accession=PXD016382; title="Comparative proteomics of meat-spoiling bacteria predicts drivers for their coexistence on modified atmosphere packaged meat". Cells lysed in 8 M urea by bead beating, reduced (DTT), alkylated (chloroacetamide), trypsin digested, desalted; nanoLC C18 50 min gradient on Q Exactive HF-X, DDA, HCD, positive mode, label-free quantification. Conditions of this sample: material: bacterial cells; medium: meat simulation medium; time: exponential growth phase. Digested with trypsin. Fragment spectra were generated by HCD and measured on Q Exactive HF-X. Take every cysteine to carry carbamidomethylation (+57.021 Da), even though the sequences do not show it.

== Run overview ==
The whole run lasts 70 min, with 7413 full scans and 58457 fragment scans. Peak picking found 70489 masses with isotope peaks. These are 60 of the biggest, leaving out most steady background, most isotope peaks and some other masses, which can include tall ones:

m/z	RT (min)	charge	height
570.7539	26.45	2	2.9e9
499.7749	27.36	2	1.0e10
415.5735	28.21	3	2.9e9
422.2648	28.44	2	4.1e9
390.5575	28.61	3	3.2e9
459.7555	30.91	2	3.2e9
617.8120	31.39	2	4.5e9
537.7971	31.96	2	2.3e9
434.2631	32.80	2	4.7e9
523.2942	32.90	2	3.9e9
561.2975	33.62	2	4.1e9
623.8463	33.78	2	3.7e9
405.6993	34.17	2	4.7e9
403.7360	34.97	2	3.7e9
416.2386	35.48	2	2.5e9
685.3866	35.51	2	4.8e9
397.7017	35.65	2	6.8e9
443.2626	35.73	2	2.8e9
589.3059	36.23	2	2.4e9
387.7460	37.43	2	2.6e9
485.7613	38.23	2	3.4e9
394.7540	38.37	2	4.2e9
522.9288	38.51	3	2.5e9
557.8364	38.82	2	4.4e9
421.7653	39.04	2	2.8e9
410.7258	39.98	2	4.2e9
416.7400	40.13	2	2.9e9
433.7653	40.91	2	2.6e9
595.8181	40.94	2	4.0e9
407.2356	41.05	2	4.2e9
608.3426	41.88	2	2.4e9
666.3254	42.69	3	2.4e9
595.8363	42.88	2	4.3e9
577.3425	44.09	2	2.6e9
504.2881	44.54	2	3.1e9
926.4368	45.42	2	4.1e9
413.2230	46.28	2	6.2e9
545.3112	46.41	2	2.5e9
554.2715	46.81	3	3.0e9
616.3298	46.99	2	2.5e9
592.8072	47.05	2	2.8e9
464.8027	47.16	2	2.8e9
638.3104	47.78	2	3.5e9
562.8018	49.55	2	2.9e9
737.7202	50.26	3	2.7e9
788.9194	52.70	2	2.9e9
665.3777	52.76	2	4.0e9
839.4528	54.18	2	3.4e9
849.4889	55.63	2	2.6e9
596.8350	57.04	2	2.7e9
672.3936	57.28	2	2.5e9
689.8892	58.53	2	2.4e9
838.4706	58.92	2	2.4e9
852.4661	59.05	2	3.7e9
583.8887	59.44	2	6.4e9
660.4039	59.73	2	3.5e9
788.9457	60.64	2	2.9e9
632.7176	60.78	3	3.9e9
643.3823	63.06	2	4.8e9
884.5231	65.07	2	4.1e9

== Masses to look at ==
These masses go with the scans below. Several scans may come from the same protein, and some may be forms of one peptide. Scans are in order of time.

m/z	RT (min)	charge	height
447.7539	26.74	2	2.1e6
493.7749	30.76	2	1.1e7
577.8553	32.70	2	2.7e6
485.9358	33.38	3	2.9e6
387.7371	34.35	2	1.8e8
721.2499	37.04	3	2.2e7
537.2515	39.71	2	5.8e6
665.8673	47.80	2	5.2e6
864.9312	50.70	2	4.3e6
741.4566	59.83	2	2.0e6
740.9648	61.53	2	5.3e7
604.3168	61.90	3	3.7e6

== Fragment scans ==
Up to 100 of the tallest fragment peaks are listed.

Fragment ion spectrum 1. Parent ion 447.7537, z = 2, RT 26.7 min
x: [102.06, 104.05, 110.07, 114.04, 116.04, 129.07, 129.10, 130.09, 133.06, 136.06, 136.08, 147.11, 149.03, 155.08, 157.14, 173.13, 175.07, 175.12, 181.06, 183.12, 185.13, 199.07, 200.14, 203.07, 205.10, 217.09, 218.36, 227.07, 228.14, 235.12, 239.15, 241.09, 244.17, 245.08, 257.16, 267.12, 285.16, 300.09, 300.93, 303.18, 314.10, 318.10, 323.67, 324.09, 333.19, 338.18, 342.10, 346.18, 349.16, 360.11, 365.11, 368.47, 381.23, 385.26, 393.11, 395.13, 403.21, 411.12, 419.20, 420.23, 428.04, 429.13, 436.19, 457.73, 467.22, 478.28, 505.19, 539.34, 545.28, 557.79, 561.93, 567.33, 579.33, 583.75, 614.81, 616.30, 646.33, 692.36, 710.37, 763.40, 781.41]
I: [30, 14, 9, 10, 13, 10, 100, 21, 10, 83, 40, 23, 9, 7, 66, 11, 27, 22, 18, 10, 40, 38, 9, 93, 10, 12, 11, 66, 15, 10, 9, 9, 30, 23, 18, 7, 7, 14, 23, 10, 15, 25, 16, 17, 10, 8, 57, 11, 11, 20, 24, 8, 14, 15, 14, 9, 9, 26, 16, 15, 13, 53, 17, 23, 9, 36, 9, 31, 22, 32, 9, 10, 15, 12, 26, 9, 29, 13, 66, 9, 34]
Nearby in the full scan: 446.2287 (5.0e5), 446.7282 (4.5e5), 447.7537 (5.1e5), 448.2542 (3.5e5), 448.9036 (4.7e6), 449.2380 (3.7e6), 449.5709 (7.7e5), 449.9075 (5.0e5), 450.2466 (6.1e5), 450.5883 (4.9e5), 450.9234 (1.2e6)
Plausible peptides:
  LAMTPHPK - very high, 99%
From: Glutamate--cysteine ligase (CNY62_02680, A0A1D2L8S1)
Fragment matches:
147.11	y1
244.17	y2
381.23	y3
478.28	y4
579.33	y5
710.37	y6
781.41	y7
185.13	b2
129.10	y1-H2O
130.09	y1-NH3
692.36	y6-H2O
763.40	y7-H2O
157.14	a2
104.05	immonium M
110.07	immonium H

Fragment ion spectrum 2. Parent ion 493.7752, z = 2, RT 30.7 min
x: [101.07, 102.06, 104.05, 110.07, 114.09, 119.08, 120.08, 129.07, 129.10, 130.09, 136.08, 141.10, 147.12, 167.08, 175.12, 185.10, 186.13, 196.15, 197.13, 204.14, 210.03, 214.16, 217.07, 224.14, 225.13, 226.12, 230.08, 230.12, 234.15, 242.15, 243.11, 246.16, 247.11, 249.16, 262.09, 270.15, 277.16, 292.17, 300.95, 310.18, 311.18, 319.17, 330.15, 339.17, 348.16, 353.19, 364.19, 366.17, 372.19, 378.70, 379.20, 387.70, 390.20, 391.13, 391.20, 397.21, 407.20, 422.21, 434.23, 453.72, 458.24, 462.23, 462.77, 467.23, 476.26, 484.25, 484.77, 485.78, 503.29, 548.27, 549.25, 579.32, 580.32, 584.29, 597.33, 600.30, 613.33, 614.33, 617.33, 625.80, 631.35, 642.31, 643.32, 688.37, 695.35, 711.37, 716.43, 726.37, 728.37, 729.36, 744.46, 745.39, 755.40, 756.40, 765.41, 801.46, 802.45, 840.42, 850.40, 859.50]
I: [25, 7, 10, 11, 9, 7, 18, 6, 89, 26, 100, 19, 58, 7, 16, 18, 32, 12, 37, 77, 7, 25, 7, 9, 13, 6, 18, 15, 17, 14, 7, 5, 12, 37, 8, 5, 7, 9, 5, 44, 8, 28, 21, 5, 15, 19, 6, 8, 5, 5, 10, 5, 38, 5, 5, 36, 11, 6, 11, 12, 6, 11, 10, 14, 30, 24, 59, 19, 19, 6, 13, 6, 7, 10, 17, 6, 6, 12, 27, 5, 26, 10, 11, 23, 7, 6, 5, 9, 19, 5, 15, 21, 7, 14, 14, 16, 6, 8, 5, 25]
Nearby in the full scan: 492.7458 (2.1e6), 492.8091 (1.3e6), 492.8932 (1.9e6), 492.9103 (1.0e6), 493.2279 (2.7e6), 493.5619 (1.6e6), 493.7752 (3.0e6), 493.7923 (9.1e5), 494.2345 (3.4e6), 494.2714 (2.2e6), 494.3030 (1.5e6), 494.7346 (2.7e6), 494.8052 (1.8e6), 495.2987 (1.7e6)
Plausible peptides:
  QLQNIADGK - very high, 99%
From: Glutamate--cysteine ligase (CNY62_02680, A0A1D2L8S1)
Fragment matches:
147.12	y1
204.14	y2
319.17	y3
390.20	y4
503.29	y5
617.33	y6
745.39	y7
242.15	b2
129.10	y1-H2O
130.09	y1-NH3
186.13	y2-H2O
372.19	y4-H2O
728.37	y7-NH3
364.19	y7-H2O(2+)
224.14	b2-H2O
225.13	b2-NH3
353.19	b3-NH3
467.23	b4-NH3
580.32	b5-NH3
765.41	b7-H2O
101.07	a1
214.16	a2
484.77	p-H2O(2+)
Looks chimeric with: M[Oxidation]NELSYSK, charge 2, m/z 494.23; its peaks: y2 234.15, b2 262.09, y3 397.21, y4 484.25, y5 597.33, y6 726.37, y7 840.42

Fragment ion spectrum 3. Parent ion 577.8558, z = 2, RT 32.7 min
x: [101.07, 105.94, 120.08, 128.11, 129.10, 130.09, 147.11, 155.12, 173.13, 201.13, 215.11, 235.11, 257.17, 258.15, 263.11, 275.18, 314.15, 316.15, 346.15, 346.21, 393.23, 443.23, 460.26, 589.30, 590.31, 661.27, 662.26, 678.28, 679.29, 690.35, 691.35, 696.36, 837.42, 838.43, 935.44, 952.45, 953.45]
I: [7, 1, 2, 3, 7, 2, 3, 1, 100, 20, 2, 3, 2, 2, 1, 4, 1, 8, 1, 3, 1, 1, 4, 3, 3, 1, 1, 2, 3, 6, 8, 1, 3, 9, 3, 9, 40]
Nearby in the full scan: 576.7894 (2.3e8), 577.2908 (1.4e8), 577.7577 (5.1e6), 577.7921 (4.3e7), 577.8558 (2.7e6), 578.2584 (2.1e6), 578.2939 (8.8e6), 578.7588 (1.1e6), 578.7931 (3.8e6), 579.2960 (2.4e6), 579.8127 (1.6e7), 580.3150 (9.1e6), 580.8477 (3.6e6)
Plausible peptides:
  KVIEPITPEK with an M+1 precursor - very low, 25%
From: Uncharacterized protein (CNY62_05380, A0A1D2L3L7), if the peptide is right
Fragment matches:
147.11	y1
130.09	y1-NH3
258.15	y2-H2O
275.18	b5-H2O(2+)

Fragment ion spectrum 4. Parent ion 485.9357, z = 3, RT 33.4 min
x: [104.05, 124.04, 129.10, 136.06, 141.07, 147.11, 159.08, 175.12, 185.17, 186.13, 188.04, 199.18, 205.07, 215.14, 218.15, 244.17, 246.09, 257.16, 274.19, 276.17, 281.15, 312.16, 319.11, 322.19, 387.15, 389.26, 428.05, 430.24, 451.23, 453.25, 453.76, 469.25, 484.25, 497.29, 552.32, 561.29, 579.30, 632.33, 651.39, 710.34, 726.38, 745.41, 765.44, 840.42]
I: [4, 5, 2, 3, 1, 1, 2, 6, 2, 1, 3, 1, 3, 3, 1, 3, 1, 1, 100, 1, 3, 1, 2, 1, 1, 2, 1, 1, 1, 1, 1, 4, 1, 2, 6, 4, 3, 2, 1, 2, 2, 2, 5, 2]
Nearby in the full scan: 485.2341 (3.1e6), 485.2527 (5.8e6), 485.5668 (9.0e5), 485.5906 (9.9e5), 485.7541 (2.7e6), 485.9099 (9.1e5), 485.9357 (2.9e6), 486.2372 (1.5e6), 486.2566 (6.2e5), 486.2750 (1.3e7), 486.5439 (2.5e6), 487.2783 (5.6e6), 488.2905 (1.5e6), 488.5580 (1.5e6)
Plausible peptides: unidentified

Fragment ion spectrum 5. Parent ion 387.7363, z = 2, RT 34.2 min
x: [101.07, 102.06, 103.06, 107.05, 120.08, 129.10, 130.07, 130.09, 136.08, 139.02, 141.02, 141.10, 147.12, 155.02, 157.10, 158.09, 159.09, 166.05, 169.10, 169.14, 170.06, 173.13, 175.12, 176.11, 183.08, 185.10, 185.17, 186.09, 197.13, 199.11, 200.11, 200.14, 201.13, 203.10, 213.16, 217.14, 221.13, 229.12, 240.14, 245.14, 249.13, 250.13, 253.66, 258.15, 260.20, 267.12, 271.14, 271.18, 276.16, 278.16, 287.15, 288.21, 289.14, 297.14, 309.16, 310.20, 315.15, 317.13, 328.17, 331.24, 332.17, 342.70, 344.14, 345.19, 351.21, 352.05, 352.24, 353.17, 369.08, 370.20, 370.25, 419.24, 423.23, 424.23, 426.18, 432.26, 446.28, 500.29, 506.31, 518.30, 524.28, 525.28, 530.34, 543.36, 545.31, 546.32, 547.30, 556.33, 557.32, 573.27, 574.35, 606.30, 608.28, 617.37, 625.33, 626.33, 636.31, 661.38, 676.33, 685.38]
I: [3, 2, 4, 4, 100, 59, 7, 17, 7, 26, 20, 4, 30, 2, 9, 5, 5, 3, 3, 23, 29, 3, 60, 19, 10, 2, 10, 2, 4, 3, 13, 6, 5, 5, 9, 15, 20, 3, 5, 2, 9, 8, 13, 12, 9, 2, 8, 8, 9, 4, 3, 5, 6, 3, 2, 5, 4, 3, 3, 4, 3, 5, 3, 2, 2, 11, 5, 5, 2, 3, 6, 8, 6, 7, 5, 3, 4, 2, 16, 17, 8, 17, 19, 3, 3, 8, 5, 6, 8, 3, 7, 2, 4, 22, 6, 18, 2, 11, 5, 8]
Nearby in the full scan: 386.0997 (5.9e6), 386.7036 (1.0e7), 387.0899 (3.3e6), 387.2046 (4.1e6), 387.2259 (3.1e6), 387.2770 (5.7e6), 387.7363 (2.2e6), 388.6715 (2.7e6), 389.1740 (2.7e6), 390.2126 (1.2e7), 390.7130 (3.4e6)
Plausible peptides:
  LMAQALK - high, 90%
From: Glutamate--cysteine ligase (CNY62_02680, A0A1D2L8S1)
Fragment matches:
147.12	y1
260.20	y2
331.24	y3
530.34	y5
661.38	y6
245.14	b2
129.10	y1-H2O
130.09	y1-NH3
217.14	a2
101.07	immonium Q

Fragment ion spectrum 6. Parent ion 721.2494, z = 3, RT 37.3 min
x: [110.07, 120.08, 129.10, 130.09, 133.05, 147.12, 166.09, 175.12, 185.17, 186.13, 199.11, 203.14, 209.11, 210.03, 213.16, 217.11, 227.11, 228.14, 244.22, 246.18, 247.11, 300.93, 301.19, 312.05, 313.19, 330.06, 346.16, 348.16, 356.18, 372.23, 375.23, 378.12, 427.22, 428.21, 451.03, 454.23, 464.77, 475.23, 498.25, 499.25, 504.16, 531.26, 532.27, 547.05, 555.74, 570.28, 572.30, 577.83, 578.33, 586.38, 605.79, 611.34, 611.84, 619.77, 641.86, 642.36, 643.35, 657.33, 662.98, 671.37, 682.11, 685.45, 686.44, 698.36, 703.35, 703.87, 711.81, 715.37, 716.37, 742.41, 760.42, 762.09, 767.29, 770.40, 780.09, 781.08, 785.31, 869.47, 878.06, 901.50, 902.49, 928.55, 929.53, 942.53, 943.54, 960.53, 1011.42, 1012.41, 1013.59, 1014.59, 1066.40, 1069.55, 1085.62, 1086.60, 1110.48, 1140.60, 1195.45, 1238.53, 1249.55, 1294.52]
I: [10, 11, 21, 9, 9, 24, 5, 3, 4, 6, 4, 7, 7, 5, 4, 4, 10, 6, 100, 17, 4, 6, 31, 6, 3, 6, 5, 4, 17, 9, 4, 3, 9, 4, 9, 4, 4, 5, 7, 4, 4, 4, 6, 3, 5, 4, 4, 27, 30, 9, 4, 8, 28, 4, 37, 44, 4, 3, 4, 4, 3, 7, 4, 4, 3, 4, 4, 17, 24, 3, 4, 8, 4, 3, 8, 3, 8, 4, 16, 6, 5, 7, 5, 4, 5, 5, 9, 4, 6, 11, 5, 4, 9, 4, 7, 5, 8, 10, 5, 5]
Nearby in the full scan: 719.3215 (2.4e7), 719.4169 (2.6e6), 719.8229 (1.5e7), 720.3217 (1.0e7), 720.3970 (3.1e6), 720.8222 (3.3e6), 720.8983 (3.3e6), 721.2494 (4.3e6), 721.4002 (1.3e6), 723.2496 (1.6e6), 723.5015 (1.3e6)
Plausible peptides: unassigned

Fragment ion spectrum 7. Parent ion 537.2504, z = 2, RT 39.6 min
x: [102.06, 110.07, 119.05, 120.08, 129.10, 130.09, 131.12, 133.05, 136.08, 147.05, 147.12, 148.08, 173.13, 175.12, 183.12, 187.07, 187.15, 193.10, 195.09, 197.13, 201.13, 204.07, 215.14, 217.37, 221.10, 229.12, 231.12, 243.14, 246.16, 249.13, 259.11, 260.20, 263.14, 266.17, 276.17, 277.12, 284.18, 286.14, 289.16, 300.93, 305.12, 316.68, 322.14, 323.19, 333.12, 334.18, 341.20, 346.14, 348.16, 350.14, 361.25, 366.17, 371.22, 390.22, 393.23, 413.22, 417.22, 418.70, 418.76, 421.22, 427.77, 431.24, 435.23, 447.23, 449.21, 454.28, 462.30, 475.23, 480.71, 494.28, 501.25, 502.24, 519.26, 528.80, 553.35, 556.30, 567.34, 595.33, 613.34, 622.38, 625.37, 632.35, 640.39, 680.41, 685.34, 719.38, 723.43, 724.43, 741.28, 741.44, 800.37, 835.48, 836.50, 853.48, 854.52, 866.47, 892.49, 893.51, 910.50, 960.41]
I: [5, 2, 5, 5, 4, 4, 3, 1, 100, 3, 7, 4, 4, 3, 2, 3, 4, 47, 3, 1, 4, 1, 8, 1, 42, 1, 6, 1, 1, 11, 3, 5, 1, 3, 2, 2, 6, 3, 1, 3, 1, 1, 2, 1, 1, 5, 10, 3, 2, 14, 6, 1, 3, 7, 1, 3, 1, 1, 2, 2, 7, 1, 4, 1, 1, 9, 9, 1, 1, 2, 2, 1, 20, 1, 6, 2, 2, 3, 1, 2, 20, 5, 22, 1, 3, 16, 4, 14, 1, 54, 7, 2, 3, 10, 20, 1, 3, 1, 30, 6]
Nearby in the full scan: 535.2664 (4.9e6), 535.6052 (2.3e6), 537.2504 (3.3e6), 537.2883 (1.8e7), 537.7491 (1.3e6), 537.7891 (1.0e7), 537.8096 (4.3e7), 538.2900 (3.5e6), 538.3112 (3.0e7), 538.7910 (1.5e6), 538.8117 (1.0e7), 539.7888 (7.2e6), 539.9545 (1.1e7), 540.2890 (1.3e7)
Plausible peptides:
  ICDEYFAR - moderate, 75%
From: Uncharacterized protein (CNY62_05380, A0A1D2L3L7), if the peptide is right
Fragment matches:
175.12	y1
246.16	y2
393.23	y3
556.30	y4
685.34	y5
800.37	y6
960.41	y7
480.71	y7(2+)
102.06	immonium E
120.08	immonium F
133.05	immonium C(cam)
136.08	immonium Y
Looks chimeric with: YGEVYTTLK, charge 2, m/z 537.29; its peaks: y1 147.12, b2 221.10, y2 260.20, b3 350.14, y3 361.25, b4 449.21, y4 462.30, y5 625.37, y6 724.43, y7 853.48, y8 910.50

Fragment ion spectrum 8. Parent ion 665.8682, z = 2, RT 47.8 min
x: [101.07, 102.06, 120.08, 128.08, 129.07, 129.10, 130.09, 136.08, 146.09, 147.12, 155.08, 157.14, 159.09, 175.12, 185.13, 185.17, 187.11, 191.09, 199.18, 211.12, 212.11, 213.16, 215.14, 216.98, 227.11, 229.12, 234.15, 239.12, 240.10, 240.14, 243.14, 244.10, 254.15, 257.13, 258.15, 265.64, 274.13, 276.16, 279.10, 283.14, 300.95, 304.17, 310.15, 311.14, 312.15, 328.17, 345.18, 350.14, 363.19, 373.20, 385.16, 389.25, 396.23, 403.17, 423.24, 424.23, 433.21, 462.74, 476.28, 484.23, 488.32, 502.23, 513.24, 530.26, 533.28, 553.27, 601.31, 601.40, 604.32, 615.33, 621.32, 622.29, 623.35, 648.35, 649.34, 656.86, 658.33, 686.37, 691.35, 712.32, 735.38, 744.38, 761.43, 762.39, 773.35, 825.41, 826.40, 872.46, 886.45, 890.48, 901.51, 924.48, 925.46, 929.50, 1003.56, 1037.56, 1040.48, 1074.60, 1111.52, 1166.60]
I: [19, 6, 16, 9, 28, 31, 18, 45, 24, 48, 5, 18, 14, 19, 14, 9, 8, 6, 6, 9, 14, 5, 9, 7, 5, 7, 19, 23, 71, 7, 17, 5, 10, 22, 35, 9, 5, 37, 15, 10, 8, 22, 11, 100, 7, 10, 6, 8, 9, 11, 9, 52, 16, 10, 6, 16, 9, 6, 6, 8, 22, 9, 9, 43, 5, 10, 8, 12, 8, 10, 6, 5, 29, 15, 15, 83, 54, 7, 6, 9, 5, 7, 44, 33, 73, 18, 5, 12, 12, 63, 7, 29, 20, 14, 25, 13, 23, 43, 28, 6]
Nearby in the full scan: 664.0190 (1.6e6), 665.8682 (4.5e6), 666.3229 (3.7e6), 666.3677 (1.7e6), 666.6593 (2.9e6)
Plausible peptides:
  QQALECLVIEK - very high, 99%
From: Uncharacterized protein (CNY62_05380, A0A1D2L3L7)
Fragment matches:
147.12	y1
276.16	y2
389.25	y3
488.32	y4
601.40	y5
761.43	y6
890.48	y7
1003.56	y8
1074.60	y9
257.13	b2
328.17	b3
129.10	y1-H2O
130.09	y1-NH3
258.15	y2-H2O
872.46	y7-H2O
239.12	b2-H2O
240.10	b2-NH3
310.15	b3-H2O
311.14	b3-NH3
423.24	b4-H2O
424.23	b4-NH3
553.27	b5-NH3
712.32	b6-H2O
825.41	b7-H2O
826.40	b7-NH3
924.48	b8-H2O
925.46	b8-NH3
1037.56	b9-H2O
1166.60	b10-H2O
101.07	a1
656.86	p-H2O(2+)
157.14	internal-AL-CO
185.13	internal-AL
185.17	internal-LV-CO
213.16	internal-LV
215.14	internal-LE-CO
243.14	internal-LE
274.13	internal-CL
373.20	internal-CLV
385.16	internal-LEC-H2O
403.17	internal-LEC
102.06	immonium E
Looks chimeric with: KGFAEASAYDAIDGAPEER, charge 3, m/z 666.32; its peaks: y1 175.12, y2 304.17, y4 530.26, b5 533.28, y5 601.31, b6 604.32, y6 658.33, b7 691.35, b8 762.39, y7 773.35, y8 886.45, b10 1040.48, b11 1111.52

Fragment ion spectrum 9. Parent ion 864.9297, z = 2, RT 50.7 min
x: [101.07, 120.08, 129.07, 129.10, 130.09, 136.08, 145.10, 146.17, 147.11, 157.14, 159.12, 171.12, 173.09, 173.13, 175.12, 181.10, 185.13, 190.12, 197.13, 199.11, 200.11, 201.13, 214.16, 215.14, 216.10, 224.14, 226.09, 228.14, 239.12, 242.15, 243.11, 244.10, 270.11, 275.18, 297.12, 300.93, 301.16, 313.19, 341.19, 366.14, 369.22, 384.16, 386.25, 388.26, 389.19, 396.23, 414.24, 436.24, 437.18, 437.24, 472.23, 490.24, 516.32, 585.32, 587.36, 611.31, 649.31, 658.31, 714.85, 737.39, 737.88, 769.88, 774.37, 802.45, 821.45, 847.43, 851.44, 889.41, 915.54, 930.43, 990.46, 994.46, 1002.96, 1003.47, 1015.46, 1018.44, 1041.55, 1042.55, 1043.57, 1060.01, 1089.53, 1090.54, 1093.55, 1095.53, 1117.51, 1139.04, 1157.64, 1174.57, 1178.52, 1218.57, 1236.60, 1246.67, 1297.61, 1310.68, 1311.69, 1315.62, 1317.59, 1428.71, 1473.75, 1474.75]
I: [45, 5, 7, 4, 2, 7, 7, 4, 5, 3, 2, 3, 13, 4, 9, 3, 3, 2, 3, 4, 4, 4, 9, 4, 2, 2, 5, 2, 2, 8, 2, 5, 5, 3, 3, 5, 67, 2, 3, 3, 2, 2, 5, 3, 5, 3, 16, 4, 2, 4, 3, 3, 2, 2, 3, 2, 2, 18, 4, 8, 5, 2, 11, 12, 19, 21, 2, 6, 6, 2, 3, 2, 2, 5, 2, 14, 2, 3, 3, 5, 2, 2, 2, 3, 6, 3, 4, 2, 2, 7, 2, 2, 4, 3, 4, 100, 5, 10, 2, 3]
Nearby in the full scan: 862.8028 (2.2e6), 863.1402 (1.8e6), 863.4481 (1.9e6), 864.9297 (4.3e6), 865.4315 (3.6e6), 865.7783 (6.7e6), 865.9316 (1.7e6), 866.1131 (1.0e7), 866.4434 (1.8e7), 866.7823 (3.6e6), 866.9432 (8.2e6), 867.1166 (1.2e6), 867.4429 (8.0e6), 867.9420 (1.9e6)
Plausible peptides:
  TAQLPTVEDYCYIR - very high, 99%
From: Uncharacterized protein (CNY62_05380, A0A1D2L3L7)
Fragment matches:
175.12	y1
611.31	y4
774.37	y5
889.41	y6
1018.44	y7
1117.51	y8
1218.57	y9
1315.62	y10
658.31	y10(2+)
1428.71	y11
714.85	y11(2+)
173.09	b2
301.16	b3
414.24	b4
1297.61	y10-H2O
649.31	y10-H2O(2+)
769.88	y12-H2O(2+)
396.23	b4-H2O
145.10	a2
386.25	a4
171.12	internal-PT-CO
173.13	internal-TV-CO
181.10	internal-PT-H2O
199.11	internal-PT
200.11	internal-AQ
201.13	internal-TV
214.16	internal-QL-CO
242.15	internal-QL
313.19	internal-AQL
101.07	immonium Q
136.08	immonium Y

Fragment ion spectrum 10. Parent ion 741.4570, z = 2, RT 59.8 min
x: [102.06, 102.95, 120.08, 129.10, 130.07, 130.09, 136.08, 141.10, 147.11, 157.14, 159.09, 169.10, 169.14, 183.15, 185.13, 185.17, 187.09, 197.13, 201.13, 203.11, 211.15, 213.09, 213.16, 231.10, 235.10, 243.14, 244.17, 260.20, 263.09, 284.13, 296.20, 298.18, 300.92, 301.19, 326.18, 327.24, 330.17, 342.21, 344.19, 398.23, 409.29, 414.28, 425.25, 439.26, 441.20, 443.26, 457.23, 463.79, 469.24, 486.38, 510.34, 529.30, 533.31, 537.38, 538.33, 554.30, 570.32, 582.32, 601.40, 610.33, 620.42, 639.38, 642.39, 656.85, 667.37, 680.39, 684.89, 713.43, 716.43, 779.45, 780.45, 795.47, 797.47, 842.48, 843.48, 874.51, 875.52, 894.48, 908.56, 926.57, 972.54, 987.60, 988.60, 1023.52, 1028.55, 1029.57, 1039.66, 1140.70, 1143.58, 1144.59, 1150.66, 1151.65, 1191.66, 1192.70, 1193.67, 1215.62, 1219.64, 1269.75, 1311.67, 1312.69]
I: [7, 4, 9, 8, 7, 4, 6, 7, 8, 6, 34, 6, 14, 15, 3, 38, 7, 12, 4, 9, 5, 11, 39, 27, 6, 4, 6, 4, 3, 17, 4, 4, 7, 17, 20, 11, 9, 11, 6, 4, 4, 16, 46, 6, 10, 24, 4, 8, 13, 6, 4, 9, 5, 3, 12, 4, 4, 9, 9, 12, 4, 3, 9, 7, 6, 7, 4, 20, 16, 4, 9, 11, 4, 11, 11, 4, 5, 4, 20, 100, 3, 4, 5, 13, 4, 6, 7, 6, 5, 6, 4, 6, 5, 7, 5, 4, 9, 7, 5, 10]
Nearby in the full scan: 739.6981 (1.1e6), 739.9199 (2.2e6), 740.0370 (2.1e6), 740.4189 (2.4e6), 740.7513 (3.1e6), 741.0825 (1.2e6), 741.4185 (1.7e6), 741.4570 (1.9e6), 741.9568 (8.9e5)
Plausible peptides:
  VIETIPIN[Deamidated]DLLLK - very high, 99%
From: Putative magnesium efflux pump (yhdP, A0A2X0RRQ0)
Fragment matches:
147.11	y1
260.20	y2
486.38	y4
601.40	y5
716.43	y6
926.57	y8
463.79	y8(2+)
1039.66	y9
1140.70	y10
1269.75	y11
213.16	b2
342.21	b3
443.26	b4
129.10	y1-H2O
130.09	y1-NH3
908.56	y8-H2O
425.25	b4-H2O
538.33	b5-H2O
185.17	a2
326.18	internal-PIN[Deamidated]
439.26	internal-IPIN[Deamidated]
441.20	internal-PIN[Deamidated]D
457.23	internal-IN[Deamidated]DL
667.37	internal-PIN[Deamidated]DLL
102.06	immonium E

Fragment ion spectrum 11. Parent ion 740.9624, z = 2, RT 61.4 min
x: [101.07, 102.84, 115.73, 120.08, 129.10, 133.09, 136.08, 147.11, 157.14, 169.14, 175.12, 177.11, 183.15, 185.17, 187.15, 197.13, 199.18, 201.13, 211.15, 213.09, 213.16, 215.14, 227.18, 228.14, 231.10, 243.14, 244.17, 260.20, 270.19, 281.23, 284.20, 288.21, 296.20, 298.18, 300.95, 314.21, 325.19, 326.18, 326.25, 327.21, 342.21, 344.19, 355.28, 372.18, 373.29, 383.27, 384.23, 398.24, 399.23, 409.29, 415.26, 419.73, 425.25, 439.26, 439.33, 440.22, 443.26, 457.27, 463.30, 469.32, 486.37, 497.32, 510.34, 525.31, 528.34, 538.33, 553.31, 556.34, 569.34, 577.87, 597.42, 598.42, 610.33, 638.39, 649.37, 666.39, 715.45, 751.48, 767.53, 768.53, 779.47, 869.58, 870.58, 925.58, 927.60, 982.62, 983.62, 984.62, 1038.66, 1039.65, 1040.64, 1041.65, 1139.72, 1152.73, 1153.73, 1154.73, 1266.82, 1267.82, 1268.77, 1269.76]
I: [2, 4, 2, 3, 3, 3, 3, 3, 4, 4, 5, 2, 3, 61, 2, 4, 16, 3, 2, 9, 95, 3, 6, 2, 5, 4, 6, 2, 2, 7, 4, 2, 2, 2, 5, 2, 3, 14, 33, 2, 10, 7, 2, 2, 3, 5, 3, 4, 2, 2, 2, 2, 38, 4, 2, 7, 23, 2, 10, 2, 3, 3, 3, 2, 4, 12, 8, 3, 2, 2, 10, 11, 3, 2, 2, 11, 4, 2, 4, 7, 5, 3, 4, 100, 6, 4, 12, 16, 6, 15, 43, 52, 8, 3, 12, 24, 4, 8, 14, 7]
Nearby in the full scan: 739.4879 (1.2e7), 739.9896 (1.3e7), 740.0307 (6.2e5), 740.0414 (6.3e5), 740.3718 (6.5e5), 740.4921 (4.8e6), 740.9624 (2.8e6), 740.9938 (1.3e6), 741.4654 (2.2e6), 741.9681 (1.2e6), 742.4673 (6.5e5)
Compared with scan 10, this peptide measures about 0.99 Da lighter. Recurring here: that scan's b2, b3, b4, y1, y2 and y4. Shifted by that mass, divided by the ion's charge: that scan's y6 to 715.45, y8 to 925.58, y8(2+) to 463.30, y9 to 1038.66, y10 to 1139.72.
Plausible peptides:
  VIETIPINDLLLK - very high, 99%
From: Putative magnesium efflux pump (yhdP, A0A2X0RRQ0)
Fragment matches:
147.11	y1
260.20	y2
373.29	y3
486.37	y4
715.45	y6
925.58	y8
463.30	y8(2+)
1038.66	y9
1139.72	y10
1268.77	y11
213.16	b2
342.21	b3
443.26	b4
556.34	b5
129.10	y1-H2O
355.28	y3-H2O
425.25	b4-H2O
538.33	b5-H2O
185.17	a2
314.21	a3
415.26	a4
528.34	a5
183.15	internal-IP-CO
187.15	internal-TI-CO
197.13	internal-TI-H2O
199.18	internal-LL-CO
211.15	internal-IP
213.09	internal-ET-H2O
215.14	internal-TI
227.18	internal-LL
228.14	internal-IN
231.10	internal-ET
243.14	internal-IE
325.19	internal-PIN
326.18	internal-IET-H2O
344.19	internal-IET
440.22	internal-PIND
457.27	internal-IETI
553.31	internal-PINDL
666.39	internal-PINDLL

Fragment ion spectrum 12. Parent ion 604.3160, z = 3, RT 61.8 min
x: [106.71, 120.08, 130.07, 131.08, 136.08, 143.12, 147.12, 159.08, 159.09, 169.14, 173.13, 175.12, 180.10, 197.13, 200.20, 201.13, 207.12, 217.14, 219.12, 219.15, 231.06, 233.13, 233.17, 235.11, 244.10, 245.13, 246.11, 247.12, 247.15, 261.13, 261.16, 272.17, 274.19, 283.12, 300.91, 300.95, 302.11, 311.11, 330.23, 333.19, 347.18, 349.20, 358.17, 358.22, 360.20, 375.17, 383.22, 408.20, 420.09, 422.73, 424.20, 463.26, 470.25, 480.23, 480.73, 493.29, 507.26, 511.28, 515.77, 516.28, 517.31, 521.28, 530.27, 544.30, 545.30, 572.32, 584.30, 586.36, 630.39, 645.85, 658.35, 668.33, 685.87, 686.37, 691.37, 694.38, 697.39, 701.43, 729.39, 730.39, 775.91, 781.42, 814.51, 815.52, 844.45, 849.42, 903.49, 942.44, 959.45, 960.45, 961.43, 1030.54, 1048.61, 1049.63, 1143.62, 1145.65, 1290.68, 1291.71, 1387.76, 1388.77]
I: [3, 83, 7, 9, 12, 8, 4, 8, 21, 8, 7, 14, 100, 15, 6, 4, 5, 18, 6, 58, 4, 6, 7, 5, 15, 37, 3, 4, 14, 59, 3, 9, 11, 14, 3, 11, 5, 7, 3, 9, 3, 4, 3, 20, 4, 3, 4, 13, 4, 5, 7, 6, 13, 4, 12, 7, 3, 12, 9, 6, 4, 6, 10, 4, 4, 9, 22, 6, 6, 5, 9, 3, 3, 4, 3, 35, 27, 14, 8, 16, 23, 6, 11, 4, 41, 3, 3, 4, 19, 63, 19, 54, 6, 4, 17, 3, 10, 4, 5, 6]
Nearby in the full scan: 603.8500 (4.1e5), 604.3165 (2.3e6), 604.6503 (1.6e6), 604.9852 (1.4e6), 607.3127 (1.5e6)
Plausible peptides:
  IM[Oxidation]YPFIWFLNHSAR - very high, 99%
From: Putative magnesium efflux pump (yhdP, A0A2X0RRQ0)
Fragment matches:
175.12	y1
333.19	y3
470.25	y4
584.30	y5
697.39	y6
349.20	y6(2+)
844.45	y7
422.73	y7(2+)
1030.54	y8
515.77	y8(2+)
1143.62	y9
572.32	y9(2+)
1290.68	y10
645.85	y10(2+)
1387.76	y11
694.38	y11(2+)
775.91	y12(2+)
849.42	y13(2+)
261.13	b2
424.20	b3
668.33	b5
507.26	y8-NH3(2+)
197.13	b2-CH4SO
360.20	b3-CH4SO
903.49	b7-CH4SO
233.13	a2
358.22	internal-PFI
408.20	internal-YPF
521.28	internal-YPFI
544.30	internal-PFIW
691.37	internal-PFIWF
120.08	immonium F
136.08	immonium Y
159.09	immonium W

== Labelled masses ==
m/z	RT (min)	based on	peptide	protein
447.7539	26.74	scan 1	LAMTPHPK	Glutamate--cysteine ligase (A0A1D2L8S1)
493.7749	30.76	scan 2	QLQNIADGK	Glutamate--cysteine ligase (A0A1D2L8S1)
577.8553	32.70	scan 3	KVIEPITPEK with an M+1 precursor (only a guess)	Uncharacterized protein (A0A1D2L3L7), if the peptide is right
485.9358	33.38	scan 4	no label	-
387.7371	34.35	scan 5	LMAQALK	Glutamate--cysteine ligase (A0A1D2L8S1)
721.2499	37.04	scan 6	no label	-
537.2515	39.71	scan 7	ICDEYFAR (uncertain)	Uncharacterized protein (A0A1D2L3L7), if the peptide is right
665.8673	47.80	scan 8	QQALECLVIEK	Uncharacterized protein (A0A1D2L3L7)
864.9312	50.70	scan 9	TAQLPTVEDYCYIR	Uncharacterized protein (A0A1D2L3L7)
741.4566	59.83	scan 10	VIETIPIN[Deamidated]DLLLK	yhdP
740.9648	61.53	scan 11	VIETIPINDLLLK	yhdP
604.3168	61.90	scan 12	IM[Oxidation]YPFIWFLNHSAR	yhdP

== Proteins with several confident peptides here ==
- Scans 1, 2 and 5: 3 peptides of Glutamate--cysteine ligase (CNY62_02680, A0A1D2L8S1). These scans cover residues 9-17, 33-40 and 172-178 of its 395 residues.
- Scans 8 and 9: 2 peptides of Uncharacterized protein (CNY62_05380, A0A1D2L3L7). These scans cover residues 224-234 and 259-272 of its 382 residues. Scans 3 and 7 may belong here too.
- Scans 10, 11 and 12: 2 peptides of Putative magnesium efflux pump (yhdP, A0A2X0RRQ0). These scans cover residues 147-160 and 293-305 of its 440 residues.